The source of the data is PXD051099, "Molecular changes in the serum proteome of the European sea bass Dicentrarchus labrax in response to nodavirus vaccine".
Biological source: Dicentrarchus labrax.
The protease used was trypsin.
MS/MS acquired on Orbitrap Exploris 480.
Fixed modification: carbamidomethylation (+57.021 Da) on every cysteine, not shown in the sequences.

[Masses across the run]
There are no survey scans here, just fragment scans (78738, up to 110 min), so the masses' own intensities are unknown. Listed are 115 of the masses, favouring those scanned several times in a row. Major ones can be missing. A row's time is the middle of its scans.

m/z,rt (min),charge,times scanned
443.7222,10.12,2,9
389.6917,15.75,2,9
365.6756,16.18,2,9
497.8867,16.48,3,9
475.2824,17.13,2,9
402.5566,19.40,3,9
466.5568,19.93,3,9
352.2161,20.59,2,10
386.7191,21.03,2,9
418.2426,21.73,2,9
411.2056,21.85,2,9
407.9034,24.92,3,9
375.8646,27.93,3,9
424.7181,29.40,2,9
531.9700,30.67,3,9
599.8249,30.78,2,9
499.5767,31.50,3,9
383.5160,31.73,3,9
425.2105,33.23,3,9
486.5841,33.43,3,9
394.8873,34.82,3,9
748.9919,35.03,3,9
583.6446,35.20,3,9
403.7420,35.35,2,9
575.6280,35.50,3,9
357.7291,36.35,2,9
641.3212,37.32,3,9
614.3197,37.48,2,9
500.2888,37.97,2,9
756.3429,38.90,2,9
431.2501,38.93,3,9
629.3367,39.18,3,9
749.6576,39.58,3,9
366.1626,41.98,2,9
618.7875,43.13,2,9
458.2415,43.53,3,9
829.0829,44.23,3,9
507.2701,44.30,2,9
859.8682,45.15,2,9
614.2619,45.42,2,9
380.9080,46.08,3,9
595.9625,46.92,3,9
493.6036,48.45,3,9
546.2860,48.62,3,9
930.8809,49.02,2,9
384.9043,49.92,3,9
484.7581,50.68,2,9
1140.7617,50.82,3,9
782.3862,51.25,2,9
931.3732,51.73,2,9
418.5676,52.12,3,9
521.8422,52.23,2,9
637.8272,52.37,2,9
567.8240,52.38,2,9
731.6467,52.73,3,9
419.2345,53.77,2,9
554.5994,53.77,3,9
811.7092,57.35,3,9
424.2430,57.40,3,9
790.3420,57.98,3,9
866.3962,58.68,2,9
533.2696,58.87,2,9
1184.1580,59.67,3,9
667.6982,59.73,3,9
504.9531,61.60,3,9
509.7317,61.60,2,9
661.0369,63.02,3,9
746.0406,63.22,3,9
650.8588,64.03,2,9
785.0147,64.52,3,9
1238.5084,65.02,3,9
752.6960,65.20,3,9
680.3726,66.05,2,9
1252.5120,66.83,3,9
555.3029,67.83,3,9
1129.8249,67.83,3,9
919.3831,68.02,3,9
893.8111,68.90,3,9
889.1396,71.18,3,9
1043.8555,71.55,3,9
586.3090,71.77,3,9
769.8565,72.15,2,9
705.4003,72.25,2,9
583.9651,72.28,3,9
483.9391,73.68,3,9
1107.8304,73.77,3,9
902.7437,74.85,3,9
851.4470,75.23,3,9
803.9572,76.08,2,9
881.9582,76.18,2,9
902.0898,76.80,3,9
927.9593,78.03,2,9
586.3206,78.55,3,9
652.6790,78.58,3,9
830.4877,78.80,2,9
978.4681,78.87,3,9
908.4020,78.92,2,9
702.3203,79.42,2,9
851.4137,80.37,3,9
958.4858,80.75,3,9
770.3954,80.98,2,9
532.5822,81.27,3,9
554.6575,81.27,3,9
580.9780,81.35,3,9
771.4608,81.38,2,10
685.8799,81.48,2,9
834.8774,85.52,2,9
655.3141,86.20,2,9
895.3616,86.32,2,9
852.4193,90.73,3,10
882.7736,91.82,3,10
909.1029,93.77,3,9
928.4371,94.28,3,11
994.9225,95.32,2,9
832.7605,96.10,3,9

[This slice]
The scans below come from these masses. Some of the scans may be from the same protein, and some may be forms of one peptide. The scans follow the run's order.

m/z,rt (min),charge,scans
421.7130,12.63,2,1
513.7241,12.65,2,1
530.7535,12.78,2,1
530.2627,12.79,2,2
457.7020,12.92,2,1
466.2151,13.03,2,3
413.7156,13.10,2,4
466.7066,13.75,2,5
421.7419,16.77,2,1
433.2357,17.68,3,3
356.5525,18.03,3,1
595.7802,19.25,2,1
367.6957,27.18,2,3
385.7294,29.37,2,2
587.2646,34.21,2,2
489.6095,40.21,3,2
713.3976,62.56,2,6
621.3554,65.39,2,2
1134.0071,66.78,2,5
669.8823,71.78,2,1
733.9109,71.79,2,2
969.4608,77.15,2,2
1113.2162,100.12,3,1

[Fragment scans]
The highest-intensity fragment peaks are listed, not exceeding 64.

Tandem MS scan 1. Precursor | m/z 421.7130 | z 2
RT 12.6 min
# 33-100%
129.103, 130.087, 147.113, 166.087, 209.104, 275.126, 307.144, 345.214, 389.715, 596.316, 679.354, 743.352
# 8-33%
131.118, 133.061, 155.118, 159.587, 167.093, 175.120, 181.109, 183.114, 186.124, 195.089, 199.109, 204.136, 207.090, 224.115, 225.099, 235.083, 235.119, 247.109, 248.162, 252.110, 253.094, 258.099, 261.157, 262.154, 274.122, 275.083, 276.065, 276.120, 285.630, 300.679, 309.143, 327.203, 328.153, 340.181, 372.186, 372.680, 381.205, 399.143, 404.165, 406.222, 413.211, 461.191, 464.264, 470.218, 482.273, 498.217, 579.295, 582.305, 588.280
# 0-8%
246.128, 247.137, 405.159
Putative peptide: VM(ox)NHPTK
Est. probability: 0.99
Source protein: Complement C3 (LOC127354389, A0A8C4HN87)
Fragment ions: 129.103 is y1-H2O; 130.087 is y1-NH3; 147.113 is y1; 183.114 is b2-CH4SO; 247.109 is b2; 248.162 is y2; 327.203 is y3-H2O; 345.214 is y3; 389.715 is prec-CH4SO 2+; 399.143 is internal M(ox)NH; 464.264 is y4-H2O; 470.218 is a4; 482.273 is y4; 498.217 is b4; 579.295 is y5-NH3; 596.316 is y5; 679.354 is y6-CH4SO; 743.352 is y6

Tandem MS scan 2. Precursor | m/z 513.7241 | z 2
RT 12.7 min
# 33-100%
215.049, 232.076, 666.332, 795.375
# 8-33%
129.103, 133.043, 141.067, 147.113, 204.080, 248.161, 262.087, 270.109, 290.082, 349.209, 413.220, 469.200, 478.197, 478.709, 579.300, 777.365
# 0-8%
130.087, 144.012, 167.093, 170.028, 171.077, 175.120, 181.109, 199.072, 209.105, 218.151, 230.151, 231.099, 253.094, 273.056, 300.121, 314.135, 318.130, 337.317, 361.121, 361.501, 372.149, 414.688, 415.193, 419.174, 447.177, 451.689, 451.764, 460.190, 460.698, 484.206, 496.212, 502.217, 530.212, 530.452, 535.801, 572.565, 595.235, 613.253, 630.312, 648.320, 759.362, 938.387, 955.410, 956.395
Putative peptide: ACESTETTK
Est. probability: 0.99
Source protein: a variant or close relative of Complement C3 (LOC127354389, A0A8C4HN87)
Fragment ions: 129.103 is y1-H2O; 130.087 is y1-NH3; 133.043 is immonium C(cam); 147.113 is y1; 204.080 is a2; 230.151 is y2-H2O; 231.099 is internal TE; 232.076 is b2; 248.161 is y2; 262.087 is internal CE-CO; 290.082 is internal CE; 300.121 is internal EST-H2O; 318.130 is internal EST; 349.209 is y3; 361.121 is b3; 469.200 is y8-H2O 2+; 579.300 is y5; 648.320 is y6-H2O; 666.332 is y6; 777.365 is y7-H2O; 795.375 is y7; 938.387 is y8-NH3; 955.410 is y8

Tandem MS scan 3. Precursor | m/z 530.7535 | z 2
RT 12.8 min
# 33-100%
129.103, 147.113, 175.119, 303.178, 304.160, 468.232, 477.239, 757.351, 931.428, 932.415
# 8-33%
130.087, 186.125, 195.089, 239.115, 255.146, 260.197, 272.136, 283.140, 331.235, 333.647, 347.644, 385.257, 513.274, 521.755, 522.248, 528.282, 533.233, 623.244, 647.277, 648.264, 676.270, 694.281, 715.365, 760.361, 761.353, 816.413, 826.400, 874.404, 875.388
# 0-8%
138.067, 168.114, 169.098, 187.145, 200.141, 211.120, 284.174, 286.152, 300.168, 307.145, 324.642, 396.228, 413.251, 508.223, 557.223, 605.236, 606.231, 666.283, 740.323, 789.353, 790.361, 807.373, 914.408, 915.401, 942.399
Putative peptide: KGNIDNDQ(deam)R
Est. probability: 0.90
Competing matches: KGNIDN(deam)DQR (0.05)
The doubt is over which residue is modified.
Source protein: a variant or close relative of Complement C3 (LOC127354389, A0A8C4HN87)
Fragment ions (best match): 168.114 is b2-H2O; 169.098 is b2-NH3; 175.119 is y1; 186.125 is b2; 283.140 is b3-NH3; 286.152 is y2-H2O; 300.168 is b3; 304.160 is y2; 385.257 is a4; 396.228 is b4-NH3; 413.251 is b4; 521.755 is prec-H2O 2+; 522.248 is prec-NH3 2+; 528.282 is b5; 533.233 is y4; 648.264 is y5; 740.323 is b7-NH3; 757.351 is b7; 761.353 is y6; 875.388 is y7; 914.408 is y8-H2O; 932.415 is y8

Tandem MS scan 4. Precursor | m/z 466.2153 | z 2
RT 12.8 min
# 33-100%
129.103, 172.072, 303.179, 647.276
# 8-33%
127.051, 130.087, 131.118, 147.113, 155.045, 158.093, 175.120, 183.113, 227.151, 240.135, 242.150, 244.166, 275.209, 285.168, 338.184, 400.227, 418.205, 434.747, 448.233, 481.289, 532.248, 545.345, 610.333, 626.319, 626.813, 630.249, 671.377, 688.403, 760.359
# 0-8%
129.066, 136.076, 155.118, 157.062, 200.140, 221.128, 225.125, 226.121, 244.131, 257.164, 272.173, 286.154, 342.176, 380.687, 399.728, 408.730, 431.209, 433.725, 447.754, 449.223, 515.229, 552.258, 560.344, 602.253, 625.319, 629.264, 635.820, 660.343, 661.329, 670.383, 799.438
Putative peptide: GNIDNDQR
Est. probability: 0.99
Source protein: a variant or close relative of Complement C3 (LOC127354389, A0A8C4HN87)
Fragment ions: 155.045 is b2-NH3; 158.093 is y1-NH3; 172.072 is b2; 175.120 is y1; 257.164 is a3; 286.154 is y2-NH3; 303.179 is y2; 380.687 is y6 2+; 418.205 is y3; 532.248 is y4; 630.249 is y5-NH3; 647.276 is y5; 760.359 is y6
Apparently also in the isolation window: GARPVEQGNRADK (3+, m/z 466.58): 129.066 is b2; 147.113 is y1; 285.168 is b3; 481.289 is b5; 610.333 is b6; 660.343 is y6

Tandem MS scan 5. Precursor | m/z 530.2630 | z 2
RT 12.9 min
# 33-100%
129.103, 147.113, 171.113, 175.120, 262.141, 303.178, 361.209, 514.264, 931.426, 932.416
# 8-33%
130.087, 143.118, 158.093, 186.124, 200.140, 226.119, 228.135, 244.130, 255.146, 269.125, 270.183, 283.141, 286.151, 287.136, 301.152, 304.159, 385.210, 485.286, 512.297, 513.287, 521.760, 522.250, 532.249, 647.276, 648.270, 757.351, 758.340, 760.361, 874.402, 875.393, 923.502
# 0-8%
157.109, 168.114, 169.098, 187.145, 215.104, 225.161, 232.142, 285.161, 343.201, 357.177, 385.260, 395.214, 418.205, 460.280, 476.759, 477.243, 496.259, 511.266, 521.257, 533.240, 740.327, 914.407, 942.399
Compared with scan 3, the neutral mass is about 0.98 Da lighter. Recurring here: scan 3's b2, b7 and y1. Moved by the same mass: scan 3's y2 to 303.178, y4 to 532.249, y5 to 647.276, y6 to 760.361, y7 to 874.402.
Putative peptide: KGNIDNDQR
Est. probability: 0.99
Source protein: a variant or close relative of Complement C3 (LOC127354389, A0A8C4HN87)
Fragment ions: 157.109 is y1-H2O; 158.093 is y1-NH3; 168.114 is b2-H2O; 169.098 is b2-NH3; 175.120 is y1; 186.124 is b2; 283.141 is b3-NH3; 286.151 is y2-NH3; 303.178 is y2; 418.205 is y3; 521.257 is prec-H2O 2+; 532.249 is y4; 647.276 is y5; 740.327 is b7-NH3; 757.351 is b7; 760.361 is y6; 874.402 is y7; 914.407 is y8-NH3; 931.426 is y8

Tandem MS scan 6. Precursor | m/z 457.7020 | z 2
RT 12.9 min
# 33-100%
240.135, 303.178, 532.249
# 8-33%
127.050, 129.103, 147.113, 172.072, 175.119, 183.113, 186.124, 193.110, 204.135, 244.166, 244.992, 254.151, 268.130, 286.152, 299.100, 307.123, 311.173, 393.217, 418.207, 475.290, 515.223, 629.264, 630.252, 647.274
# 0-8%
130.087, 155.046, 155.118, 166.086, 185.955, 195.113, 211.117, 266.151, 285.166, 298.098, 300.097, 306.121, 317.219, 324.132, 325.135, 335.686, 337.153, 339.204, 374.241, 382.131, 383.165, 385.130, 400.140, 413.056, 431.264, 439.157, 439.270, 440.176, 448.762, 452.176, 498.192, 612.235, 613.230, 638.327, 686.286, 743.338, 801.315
Putative peptide: GNIDN(-nh3)DQR
Est. probability: 0.20
Competing matches: GN(-nh3)IDNDQR (0.20); anything else (0.60)
The doubt is over which residue is modified.
Source protein: a variant or close relative of Complement C3 (LOC127354389, A0A8C4HN87), if the peptide is right
Fragment ions (best match): 155.046 is b2-NH3; 172.072 is b2; 175.119 is y1; 268.130 is b3-NH3; 285.166 is y2-H2O; 286.152 is y2-NH3; 303.178 is y2; 418.207 is y3; 498.192 is y4-NH3; 515.223 is y4; 612.235 is b6; 613.230 is y5-NH3; 630.252 is y5; 743.338 is y6

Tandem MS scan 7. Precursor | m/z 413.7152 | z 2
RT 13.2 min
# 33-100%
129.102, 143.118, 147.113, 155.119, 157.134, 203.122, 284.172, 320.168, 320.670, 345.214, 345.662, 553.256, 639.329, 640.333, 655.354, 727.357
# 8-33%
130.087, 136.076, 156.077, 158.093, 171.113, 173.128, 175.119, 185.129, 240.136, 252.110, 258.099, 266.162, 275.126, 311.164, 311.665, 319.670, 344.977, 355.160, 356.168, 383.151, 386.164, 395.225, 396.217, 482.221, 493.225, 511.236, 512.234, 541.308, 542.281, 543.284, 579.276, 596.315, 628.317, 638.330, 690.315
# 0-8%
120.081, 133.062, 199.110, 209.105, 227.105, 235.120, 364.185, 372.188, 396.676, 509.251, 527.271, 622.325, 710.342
Against scan 1, this peptide measures about 16.00 Da lighter. Shared peaks include that scan's y1, y3 and y5. Moved by the same mass: that scan's b4 to 482.221, y6 to 727.357.
Putative peptide: VMNHPTK
Est. probability: 0.98
Source protein: Complement C3 (LOC127354389, A0A8C4HN87)
Fragment ions: 129.102 is y1-H2O; 130.087 is y1-NH3; 147.113 is y1; 203.122 is a2; 345.214 is y3; 364.185 is y6 2+; 482.221 is b4; 579.276 is b5; 596.315 is y5; 727.357 is y6

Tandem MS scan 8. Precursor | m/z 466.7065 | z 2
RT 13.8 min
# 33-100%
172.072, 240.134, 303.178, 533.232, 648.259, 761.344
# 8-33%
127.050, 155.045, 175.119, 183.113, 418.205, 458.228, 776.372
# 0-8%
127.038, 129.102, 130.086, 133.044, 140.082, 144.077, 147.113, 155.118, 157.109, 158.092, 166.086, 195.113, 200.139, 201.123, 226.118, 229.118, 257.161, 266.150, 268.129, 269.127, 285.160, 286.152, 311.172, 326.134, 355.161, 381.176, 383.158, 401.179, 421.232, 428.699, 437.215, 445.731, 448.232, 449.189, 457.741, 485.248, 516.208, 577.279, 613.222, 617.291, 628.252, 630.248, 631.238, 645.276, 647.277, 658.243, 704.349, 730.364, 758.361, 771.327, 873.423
Compared with scan 4, this peptide measures about 0.98 Da heavier. The peaks in common include scan 4's b2, y1, y2 and y3. Shifted by that mass, divided by the ion's charge: scan 4's y4 to 533.232, y5 to 648.259, y6 to 761.344, y6 2+ to 381.176.
Putative peptide: GNIDN(deam)DQR
Est. probability: 0.99
Source protein: a variant or close relative of Complement C3 (LOC127354389, A0A8C4HN87)
Fragment ions: 144.077 is a2; 155.045 is b2-NH3; 157.109 is y1-H2O; 158.092 is y1-NH3; 172.072 is b2; 175.119 is y1; 201.123 is internal ID-CO; 229.118 is internal ID; 257.161 is a3; 268.129 is b3-NH3; 286.152 is y2-NH3; 303.178 is y2; 381.176 is y6 2+; 383.158 is b4-NH3; 401.179 is y3-NH3; 418.205 is y3; 516.208 is y4-NH3; 533.232 is y4; 631.238 is y5-NH3; 648.259 is y5; 761.344 is y6

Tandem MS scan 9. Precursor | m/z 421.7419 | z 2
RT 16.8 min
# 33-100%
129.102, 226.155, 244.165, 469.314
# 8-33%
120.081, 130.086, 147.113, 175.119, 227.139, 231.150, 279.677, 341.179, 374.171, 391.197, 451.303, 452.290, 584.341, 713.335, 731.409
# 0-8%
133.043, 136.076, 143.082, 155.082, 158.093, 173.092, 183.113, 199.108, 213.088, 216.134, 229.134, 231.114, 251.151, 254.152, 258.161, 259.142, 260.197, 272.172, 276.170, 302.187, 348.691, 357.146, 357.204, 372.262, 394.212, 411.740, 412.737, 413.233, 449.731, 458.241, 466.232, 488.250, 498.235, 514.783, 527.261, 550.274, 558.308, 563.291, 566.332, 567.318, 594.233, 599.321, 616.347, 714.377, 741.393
Putative peptide: unknown

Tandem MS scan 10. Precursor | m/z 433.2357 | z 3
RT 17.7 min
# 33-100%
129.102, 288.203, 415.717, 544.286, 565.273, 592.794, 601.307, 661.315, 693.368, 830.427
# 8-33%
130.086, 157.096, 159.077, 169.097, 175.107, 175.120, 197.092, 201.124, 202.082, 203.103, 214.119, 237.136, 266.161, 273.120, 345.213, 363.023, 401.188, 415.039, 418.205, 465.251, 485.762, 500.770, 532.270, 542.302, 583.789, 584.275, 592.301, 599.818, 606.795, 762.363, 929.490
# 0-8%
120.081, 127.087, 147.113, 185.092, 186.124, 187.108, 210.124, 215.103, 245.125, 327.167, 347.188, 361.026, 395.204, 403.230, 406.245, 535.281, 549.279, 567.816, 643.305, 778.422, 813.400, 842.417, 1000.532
Compared with scan 7, the neutral mass is about 471.27 Da heavier. The peaks in common include scan 7's y1 and y3. Moved by the same mass, divided by the ion's charge: scan 7's y6 2+ to 599.818 (y10 2+ here).
Putative peptide: VDIKVM(ox)NHPTK
Est. probability: 0.90
Source protein: Complement C3 (LOC127354389, A0A8C4HN87)
Fragment ions: 129.102 is y1-H2O; 130.086 is y1-NH3; 147.113 is y1; 187.108 is a2; 197.092 is b2-H2O; 215.103 is b2; 345.213 is y3; 465.251 is y4-NH3; 485.762 is y8 2+; 542.302 is y9 2+; 567.816 is y10-CH4SO 2+; 599.818 is y10 2+; 778.422 is y7-CH4SO; 842.417 is y7
Apparently also in the isolation window: TTEEDLR (2+, m/z 432.21): 175.120 is y1; 203.103 is b2; 288.203 is y2; 403.230 is y3; 532.270 is y4; 661.315 is y5; 762.363 is y6

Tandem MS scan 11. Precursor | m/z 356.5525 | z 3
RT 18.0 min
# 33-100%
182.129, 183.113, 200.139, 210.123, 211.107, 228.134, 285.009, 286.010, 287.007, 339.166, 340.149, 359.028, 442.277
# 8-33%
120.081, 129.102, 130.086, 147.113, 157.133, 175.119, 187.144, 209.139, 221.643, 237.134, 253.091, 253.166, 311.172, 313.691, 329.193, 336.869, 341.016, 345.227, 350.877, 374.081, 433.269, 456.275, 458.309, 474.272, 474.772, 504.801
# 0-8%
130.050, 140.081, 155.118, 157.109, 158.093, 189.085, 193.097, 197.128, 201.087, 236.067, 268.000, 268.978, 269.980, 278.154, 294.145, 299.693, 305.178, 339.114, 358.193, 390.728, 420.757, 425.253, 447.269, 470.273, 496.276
Putative peptide: RAEIRPGLR
Est. probability: 0.99
Source protein: Syndecan binding protein (syntenin) 2 (sdcbp2, A0A8P4GBI6)
Fragment ions: 157.109 is y1-H2O; 158.093 is y1-NH3; 175.119 is y1; 221.643 is y4 2+; 299.693 is y5 2+; 305.178 is b5-NH3 2+; 313.691 is b5 2+; 329.193 is a3; 345.227 is y3; 350.877 is prec-NH3 3+; 390.728 is b7 2+; 420.757 is y7 2+; 425.253 is y4-NH3; 442.277 is y4; 447.269 is b8 2+; 456.275 is y8 2+; 470.273 is b4

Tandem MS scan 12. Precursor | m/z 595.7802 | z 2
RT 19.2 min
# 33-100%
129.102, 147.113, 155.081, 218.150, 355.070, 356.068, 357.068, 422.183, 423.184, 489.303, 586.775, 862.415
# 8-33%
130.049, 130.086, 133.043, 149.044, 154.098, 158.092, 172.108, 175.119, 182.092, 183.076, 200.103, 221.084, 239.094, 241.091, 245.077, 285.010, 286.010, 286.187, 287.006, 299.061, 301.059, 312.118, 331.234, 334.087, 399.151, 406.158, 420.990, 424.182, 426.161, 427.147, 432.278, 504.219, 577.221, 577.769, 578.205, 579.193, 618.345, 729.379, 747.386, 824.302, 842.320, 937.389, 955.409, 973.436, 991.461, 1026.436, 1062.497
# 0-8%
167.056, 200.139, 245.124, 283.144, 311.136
Putative peptide: QAEDEEGTLAK
Est. probability: 0.99
Source protein: Apolipoprotein C-II (A0A8C4D9U4)
Fragment ions: 129.102 is y1-H2O; 130.086 is y1-NH3; 147.113 is y1; 172.108 is a2; 182.092 is b2-H2O; 183.076 is b2-NH3; 200.103 is b2; 200.139 is y2-H2O; 218.150 is y2; 311.136 is b3-H2O; 312.118 is b3-NH3; 331.234 is y3; 426.161 is b4-H2O; 427.147 is b4-NH3; 432.278 is y4; 489.303 is y5; 586.775 is prec-H2O 2+; 618.345 is y6; 729.379 is y7-H2O; 747.386 is y7; 842.320 is b8-H2O; 862.415 is y8; 955.409 is b9-H2O; 991.461 is y9; 1026.436 is b10-H2O; 1062.497 is y10

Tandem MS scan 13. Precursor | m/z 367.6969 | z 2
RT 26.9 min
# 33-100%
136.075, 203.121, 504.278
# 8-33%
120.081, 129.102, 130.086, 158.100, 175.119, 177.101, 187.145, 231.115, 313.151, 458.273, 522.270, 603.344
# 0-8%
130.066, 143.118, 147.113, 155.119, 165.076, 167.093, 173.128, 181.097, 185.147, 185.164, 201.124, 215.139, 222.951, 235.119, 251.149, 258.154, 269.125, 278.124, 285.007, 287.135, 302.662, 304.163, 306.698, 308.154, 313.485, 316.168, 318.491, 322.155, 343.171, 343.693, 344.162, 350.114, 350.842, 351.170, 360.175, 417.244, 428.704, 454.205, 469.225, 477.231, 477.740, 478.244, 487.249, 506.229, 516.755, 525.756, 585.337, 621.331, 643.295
Putative peptide: no confident match

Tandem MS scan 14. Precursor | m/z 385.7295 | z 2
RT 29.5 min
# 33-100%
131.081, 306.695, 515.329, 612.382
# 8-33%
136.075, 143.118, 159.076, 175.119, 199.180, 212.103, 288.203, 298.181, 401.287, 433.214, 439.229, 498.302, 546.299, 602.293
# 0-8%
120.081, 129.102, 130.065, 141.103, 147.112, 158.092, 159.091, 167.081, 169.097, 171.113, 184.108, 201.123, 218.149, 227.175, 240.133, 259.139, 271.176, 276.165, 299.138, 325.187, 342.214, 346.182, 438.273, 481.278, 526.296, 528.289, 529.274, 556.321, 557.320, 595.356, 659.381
Putative peptide: SAPNLLR
Est. probability: 0.99
Source protein: Complement C3 (LOC127354389, A0A8C4HN87)
Fragment ions: 131.081 is a2; 141.103 is internal AP-CO; 158.092 is y1-NH3; 159.076 is b2; 169.097 is internal AP; 175.119 is y1; 184.108 is internal PN-CO; 199.180 is internal LL-CO; 212.103 is internal PN; 227.175 is internal LL; 271.176 is y2-NH3; 288.203 is y2; 298.181 is y5-NH3 2+; 306.695 is y5 2+; 325.187 is internal PNL; 342.214 is y6 2+; 401.287 is y3; 438.273 is internal PNLL; 498.302 is y4-NH3; 515.329 is y4; 595.356 is y5-NH3; 612.382 is y5

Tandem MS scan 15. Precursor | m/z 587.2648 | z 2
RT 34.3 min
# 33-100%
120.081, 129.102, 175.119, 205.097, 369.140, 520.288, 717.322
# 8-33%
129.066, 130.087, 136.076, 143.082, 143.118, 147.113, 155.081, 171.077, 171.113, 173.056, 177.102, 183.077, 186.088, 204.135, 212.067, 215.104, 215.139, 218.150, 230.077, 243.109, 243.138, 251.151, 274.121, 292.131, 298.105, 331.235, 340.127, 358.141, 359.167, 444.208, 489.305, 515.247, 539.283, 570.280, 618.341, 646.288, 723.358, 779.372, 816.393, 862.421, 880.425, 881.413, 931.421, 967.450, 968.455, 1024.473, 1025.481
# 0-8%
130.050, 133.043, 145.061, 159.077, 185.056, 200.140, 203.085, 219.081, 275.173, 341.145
Compared with scan 12, the neutral mass is about 17.03 Da lighter. Shared peaks include scan 12's y1, y2, y3, y5, y6 and y8. Moved by the same mass: scan 12's b2 to 183.077.
Putative peptide: (pyro)-QAEDEEGTLAK
Est. probability: 0.90
Source protein: Apolipoprotein C-II (A0A8C4D9U4)
Fragment ions: 129.102 is y1-H2O; 130.087 is y1-NH3; 147.113 is y1; 155.081 is a2; 183.077 is b2; 200.140 is y2-H2O; 218.150 is y2; 331.235 is y3; 489.305 is y5; 618.341 is y6; 862.421 is y8
Apparently also in the isolation window: FGSTGSDPTFR (2+, m/z 586.27): 175.119 is y1; 205.097 is b2; 292.131 is b3; 520.288 is y4; 779.372 is y7; 880.425 is y8; 967.450 is y9; 1024.473 is y10

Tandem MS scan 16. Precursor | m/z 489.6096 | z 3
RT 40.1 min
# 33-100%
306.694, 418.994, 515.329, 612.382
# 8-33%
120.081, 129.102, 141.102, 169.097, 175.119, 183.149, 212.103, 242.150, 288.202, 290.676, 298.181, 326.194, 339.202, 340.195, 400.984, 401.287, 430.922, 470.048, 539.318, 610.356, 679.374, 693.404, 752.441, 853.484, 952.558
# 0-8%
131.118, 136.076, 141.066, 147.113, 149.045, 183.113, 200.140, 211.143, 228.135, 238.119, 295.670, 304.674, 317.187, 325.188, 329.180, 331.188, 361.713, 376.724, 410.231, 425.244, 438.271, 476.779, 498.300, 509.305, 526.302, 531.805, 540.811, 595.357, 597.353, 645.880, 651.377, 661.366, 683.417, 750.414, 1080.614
Relative to scan 14, this peptide measures about 696.36 Da heavier. Recurring here: that scan's y1, y2, y3, y4, y5 and y5 2+.
Putative peptide: GAPLQVMSAPNLLR
Est. probability: 0.98
Source protein: Complement C3 (LOC127354389, A0A8C4HN87)
Fragment ions: 141.102 is internal AP-CO; 169.097 is internal AP; 175.119 is y1; 183.149 is internal PL-CO; 200.140 is internal QV-CO; 211.143 is internal PL; 212.103 is internal PN; 228.135 is internal QV; 242.150 is internal LQ; 288.202 is y2; 298.181 is y5-NH3 2+; 306.694 is y5 2+; 325.188 is internal PNL; 339.202 is b4; 376.724 is y7-H2O 2+; 401.287 is y3; 438.271 is internal PLQV; 498.300 is y4-NH3; 515.329 is y4; 595.357 is y5-NH3; 612.382 is y5; 661.366 is y12-NH3 2+; 683.417 is y6; 752.441 is y7-H2O

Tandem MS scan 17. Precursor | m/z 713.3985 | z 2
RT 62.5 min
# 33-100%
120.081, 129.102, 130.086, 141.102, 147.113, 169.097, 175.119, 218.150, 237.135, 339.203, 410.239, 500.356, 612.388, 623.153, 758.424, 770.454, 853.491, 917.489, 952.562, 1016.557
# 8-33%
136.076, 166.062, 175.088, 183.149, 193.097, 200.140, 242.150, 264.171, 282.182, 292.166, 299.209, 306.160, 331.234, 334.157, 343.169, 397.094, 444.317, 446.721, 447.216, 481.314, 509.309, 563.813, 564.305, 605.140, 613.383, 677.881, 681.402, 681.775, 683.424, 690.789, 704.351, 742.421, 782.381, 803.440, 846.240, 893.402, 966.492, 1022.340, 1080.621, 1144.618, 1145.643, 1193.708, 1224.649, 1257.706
Compared with scan 16, this peptide measures about 41.02 Da lighter. The peaks in common include that scan's y1, y5 and y6.
Putative peptide: APLQVM(ox)SAPNLLR
Est. probability: 0.99
Source protein: Complement C3 (LOC127354389, A0A8C4HN87)
Fragment ions: 141.102 is a2; 169.097 is b2; 175.119 is y1; 264.171 is b3-H2O; 282.182 is b3; 339.203 is internal PLQ; 410.239 is b4; 481.314 is a5; 509.309 is b5; 563.813 is y10-H2O 2+; 564.305 is y10-NH3 2+; 612.388 is y5; 677.881 is y12 2+; 681.402 is prec-CH4SO 2+; 683.424 is y6; 770.454 is y7; 853.491 is y8-CH4SO; 917.489 is y8; 952.562 is y9-CH4SO; 1016.557 is y9; 1080.621 is y10-CH4SO; 1144.618 is y10; 1193.708 is y11-CH4SO; 1257.706 is y11

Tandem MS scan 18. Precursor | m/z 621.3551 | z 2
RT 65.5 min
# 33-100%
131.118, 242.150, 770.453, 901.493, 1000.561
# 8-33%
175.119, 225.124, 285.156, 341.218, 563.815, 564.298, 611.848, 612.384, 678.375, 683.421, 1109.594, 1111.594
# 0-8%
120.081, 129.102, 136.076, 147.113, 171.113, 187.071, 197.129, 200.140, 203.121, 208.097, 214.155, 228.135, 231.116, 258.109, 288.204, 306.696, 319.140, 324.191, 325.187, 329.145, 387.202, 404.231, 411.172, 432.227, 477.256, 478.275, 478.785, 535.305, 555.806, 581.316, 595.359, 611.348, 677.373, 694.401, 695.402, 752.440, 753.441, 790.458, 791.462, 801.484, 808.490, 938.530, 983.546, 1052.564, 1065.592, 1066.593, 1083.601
Against scan 16, this peptide measures about 225.11 Da lighter. Shared peaks include that scan's y1, y2, y5, y5 2+ and y6.
Putative peptide: LQVMSAPNLLR
Est. probability: 0.99
Source protein: Complement C3 (LOC127354389, A0A8C4HN87)
Fragment ions: 175.119 is y1; 200.140 is internal QV-CO; 203.121 is internal VM-CO; 214.155 is a2; 225.124 is b2-NH3; 228.135 is internal QV; 231.116 is internal VM; 242.150 is b2; 288.204 is y2; 306.696 is y5 2+; 324.191 is b3-NH3; 325.187 is internal PNL; 341.218 is b3; 555.806 is y10-H2O 2+; 595.359 is y5-NH3; 612.384 is y5; 683.421 is y6; 752.440 is y7-H2O; 770.453 is y7; 901.493 is y8; 1000.561 is y9; 1111.594 is y10-NH3

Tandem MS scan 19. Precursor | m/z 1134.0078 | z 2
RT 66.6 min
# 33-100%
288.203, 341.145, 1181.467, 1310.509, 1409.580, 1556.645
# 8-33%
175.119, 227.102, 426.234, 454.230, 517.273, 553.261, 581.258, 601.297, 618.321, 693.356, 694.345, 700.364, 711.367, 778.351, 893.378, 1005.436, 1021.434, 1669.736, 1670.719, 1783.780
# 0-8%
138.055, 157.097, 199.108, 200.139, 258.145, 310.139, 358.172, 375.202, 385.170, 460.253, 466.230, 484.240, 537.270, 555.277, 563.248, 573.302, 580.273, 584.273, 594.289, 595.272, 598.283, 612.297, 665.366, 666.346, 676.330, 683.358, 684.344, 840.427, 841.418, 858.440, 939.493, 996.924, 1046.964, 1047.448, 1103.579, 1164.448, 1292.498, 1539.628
Putative peptide: VGTPENIFVECQDCTGGDIR
Est. probability: 0.99
Source protein: Complement C3 (LOC127354389, A0A8C4HN87)
Fragment ions: 157.097 is b2; 175.119 is y1; 199.108 is internal TP; 227.102 is internal PE; 258.145 is b3; 288.203 is y2; 341.145 is internal PEN; 375.202 is internal NIF; 385.170 is internal GTPE; 454.230 is internal PENI; 460.253 is y4; 466.230 is b5-H2O; 484.240 is b5; 517.273 is y5; 580.273 is b6-H2O; 581.258 is b6-NH3; 598.283 is b6; 601.297 is y6-NH3; 618.321 is y6; 693.356 is b7-H2O; 694.345 is b7-NH3; 700.364 is internal PENIFV; 711.367 is b7; 778.351 is y7; 840.427 is b8-H2O; 858.440 is b8; 893.378 is y8; 939.493 is b9-H2O; 996.924 is y17-NH3 2+; 1005.436 is y17 2+; 1021.434 is y9; 1046.964 is y18-H2O 2+; 1047.448 is y18-NH3 2+; 1164.448 is y10-NH3; 1181.467 is y10; 1292.498 is y11-H2O; 1310.509 is y11; 1409.580 is y12; 1539.628 is y13-NH3; 1556.645 is y13; 1669.736 is y14; 1783.780 is y15

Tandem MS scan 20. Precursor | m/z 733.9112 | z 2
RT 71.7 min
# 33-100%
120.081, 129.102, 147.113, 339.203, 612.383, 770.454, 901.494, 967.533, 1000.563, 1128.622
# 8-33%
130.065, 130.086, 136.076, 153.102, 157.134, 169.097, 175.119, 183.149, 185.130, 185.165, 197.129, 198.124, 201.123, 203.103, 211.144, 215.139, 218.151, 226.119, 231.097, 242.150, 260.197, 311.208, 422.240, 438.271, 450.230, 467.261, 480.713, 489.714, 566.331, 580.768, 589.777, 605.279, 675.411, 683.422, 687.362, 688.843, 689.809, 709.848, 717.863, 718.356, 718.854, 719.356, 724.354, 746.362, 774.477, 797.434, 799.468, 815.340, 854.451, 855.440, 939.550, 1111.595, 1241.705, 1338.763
The same neutral mass as scan 16, at another charge, but 32 min later. The peaks in common include scan 16's b4, y1, y5 and y6.
Putative peptide: GAPLQVMSAPNLLR
Est. probability: 0.99
Source protein: Complement C3 (LOC127354389, A0A8C4HN87)
Fragment ions: 169.097 is internal AP; 175.119 is y1; 183.149 is internal PL-CO; 198.124 is a3; 211.144 is internal PL; 226.119 is b3; 242.150 is internal LQ; 311.208 is a4; 339.203 is b4; 438.271 is internal PLQV; 450.230 is b5-NH3; 467.261 is b5; 566.331 is b6; 612.383 is y5; 683.422 is y6; 770.454 is y7; 855.440 is b9; 901.494 is y8; 1000.563 is y9; 1111.595 is y10-NH3; 1128.622 is y10; 1241.705 is y11; 1338.763 is y12

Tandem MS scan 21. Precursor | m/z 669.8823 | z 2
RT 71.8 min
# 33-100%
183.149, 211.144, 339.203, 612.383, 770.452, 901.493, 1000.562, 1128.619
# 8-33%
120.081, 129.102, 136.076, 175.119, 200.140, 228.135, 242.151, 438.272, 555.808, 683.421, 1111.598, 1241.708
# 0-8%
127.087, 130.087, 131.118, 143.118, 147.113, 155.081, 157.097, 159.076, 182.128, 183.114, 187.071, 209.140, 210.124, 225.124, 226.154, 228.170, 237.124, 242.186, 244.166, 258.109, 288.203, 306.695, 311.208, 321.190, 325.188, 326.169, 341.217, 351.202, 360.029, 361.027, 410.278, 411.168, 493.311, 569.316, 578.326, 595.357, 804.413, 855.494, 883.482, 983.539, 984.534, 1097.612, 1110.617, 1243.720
Relative to scan 18, this peptide measures about 97.05 Da heavier. Shared peaks include that scan's y1, y2, y5, y6, y7, y8 and y9. Moved by the same mass: scan 18's b2 to 339.203 (b3 here), b3 to 438.272 (b4 here).
Putative peptide: PLQVMSAPNLLR
Est. probability: 0.99
Source protein: Complement C3 (LOC127354389, A0A8C4HN87)
Fragment ions: 159.076 is internal SA; 175.119 is y1; 183.149 is a2; 200.140 is internal QV-CO; 211.144 is b2; 228.135 is internal QV; 242.151 is internal LQ; 288.203 is y2; 311.208 is a3; 321.190 is b3-H2O; 325.188 is internal PNL; 339.203 is b3; 341.217 is internal LQV; 410.278 is a4; 438.272 is b4; 555.808 is y10-H2O 2+; 569.316 is b5; 595.357 is y5-NH3; 612.383 is y5; 683.421 is y6; 770.452 is y7; 883.482 is y8-H2O; 901.493 is y8; 983.539 is y9-NH3; 984.534 is y9-NH3 iso1; 1000.562 is y9; 1110.617 is y10-H2O; 1111.598 is y10-NH3; 1128.619 is y10; 1241.708 is y11

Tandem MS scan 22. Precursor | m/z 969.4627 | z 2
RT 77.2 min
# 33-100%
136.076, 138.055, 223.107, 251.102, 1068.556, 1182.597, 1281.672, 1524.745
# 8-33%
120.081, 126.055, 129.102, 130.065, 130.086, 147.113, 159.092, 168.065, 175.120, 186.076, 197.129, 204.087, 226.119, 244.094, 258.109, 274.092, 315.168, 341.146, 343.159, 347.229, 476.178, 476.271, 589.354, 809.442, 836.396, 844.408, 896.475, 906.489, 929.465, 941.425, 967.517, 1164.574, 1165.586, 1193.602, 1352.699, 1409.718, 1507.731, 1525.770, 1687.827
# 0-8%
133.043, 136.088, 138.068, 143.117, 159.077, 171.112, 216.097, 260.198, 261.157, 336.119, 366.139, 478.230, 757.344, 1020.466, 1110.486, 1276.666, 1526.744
Putative peptide: SYYDGAVNTASGYLESIK
Est. probability: 0.99
Source protein: Apolipoprotein C-II (A0A8C4D9U4)
Fragment ions: 129.102 is y1-H2O; 130.086 is y1-NH3; 136.076 is immonium Y; 143.117 is internal AV-CO; 147.113 is y1; 159.077 is internal AS; 171.112 is internal AV; 216.097 is internal NT; 223.107 is a2; 244.094 is internal DGA; 251.102 is b2; 260.198 is y2; 315.168 is internal VNT; 336.119 is internal YDG; 343.159 is internal DGAV; 347.229 is y3; 476.271 is y4; 589.354 is y5; 809.442 is y7; 844.408 is y16 2+; 896.475 is y8; 967.517 is y9; 1068.556 is y10; 1164.574 is y11-H2O; 1165.586 is y11-NH3; 1182.597 is y11; 1281.672 is y12; 1352.699 is y13; 1409.718 is y14; 1507.731 is y15-NH3; 1524.745 is y15; 1687.827 is y16

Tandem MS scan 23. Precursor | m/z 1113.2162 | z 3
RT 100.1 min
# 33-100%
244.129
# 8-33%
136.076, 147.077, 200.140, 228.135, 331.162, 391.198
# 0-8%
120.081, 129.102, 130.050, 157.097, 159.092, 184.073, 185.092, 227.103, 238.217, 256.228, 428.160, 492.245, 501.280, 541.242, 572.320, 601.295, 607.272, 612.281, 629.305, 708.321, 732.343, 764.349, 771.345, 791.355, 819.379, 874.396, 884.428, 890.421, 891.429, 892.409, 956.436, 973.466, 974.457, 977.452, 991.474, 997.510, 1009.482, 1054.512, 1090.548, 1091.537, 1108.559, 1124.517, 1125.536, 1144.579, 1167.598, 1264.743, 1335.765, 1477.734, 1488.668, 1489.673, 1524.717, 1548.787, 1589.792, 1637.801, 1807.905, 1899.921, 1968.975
Putative peptide: NLYTDTTTVVSTYAGILNDQIYHIFYSPQ
Est. probability: 0.99
Source protein: Apolipoprotein C-II (A0A8C4D9U4)
Fragment ions: 120.081 is immonium F; 130.050 is y1-NH3; 136.076 is immonium Y; 147.077 is y1; 157.097 is internal SP-CO; 185.092 is internal SP; 200.140 is a2; 227.103 is y2-NH3; 228.135 is b2; 244.129 is y2; 331.162 is y3; 391.198 is b3; 492.245 is b4; 607.272 is b5; 708.321 is b6; 791.355 is b7-H2O; 891.429 is y7; 892.409 is b8-H2O; 991.474 is b9-H2O; 1009.482 is b9; 1054.512 is y8; 1090.548 is b10-H2O; 1091.537 is b10-NH3; 1108.559 is b10; 1167.598 is y9; 1524.717 is y12; 1637.801 is y13; 1807.905 is y15

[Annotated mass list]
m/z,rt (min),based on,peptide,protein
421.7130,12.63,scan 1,VM(ox)NHPTK,Complement C3 (A0A8C4HN87)
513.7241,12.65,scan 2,ACESTETTK,a variant or close relative of Complement C3 (A0A8C4HN87)
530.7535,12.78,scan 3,KGNIDNDQ(deam)R (site uncertain),a variant or close relative of Complement C3 (A0A8C4HN87)
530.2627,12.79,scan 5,KGNIDNDQR,a variant or close relative of Complement C3 (A0A8C4HN87)
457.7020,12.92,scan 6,GNIDN(-nh3)DQR (only a guess),"a variant or close relative of Complement C3 (A0A8C4HN87), if the peptide is right"
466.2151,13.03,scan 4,GNIDNDQR,a variant or close relative of Complement C3 (A0A8C4HN87)
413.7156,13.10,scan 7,VMNHPTK,Complement C3 (A0A8C4HN87)
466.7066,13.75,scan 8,GNIDN(deam)DQR,a variant or close relative of Complement C3 (A0A8C4HN87)
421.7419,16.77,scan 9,unknown,-
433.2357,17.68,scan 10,VDIKVM(ox)NHPTK,Complement C3 (A0A8C4HN87)
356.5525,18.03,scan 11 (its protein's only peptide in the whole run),RAEIRPGLR,sdcbp2 (rests on one peptide)
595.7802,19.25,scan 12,QAEDEEGTLAK,Apolipoprotein C-II (A0A8C4D9U4)
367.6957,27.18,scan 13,unknown,-
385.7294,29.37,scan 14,SAPNLLR,Complement C3 (A0A8C4HN87)
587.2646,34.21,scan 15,(pyro)-QAEDEEGTLAK,Apolipoprotein C-II (A0A8C4D9U4)
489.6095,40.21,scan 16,GAPLQVMSAPNLLR,Complement C3 (A0A8C4HN87)
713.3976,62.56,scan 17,APLQVM(ox)SAPNLLR,Complement C3 (A0A8C4HN87)
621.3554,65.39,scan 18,LQVMSAPNLLR,Complement C3 (A0A8C4HN87)
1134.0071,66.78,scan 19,VGTPENIFVECQDCTGGDIR,Complement C3 (A0A8C4HN87)
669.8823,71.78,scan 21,PLQVMSAPNLLR,Complement C3 (A0A8C4HN87)
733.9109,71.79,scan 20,GAPLQVMSAPNLLR,Complement C3 (A0A8C4HN87)
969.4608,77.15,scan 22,SYYDGAVNTASGYLESIK,Apolipoprotein C-II (A0A8C4D9U4)
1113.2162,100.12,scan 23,NLYTDTTTVVSTYAGILNDQIYHIFYSPQ,Apolipoprotein C-II (A0A8C4D9U4)

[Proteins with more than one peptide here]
- Scans 1, 2, 3, 4, 5, 7, 8, 10, 14, 16, 17, 18, 19, 20 and 21: 11 peptides of Complement C3 (LOC127354389, A0A8C4HN87) or of its close relatives. Scan 6 may belong here too.
- Scans 12, 15, 22 and 23: 3 peptides of Apolipoprotein C-II (A0A8C4D9U4). These scans cover residues 40-50, 57-74 and 84-112 of its 112 residues.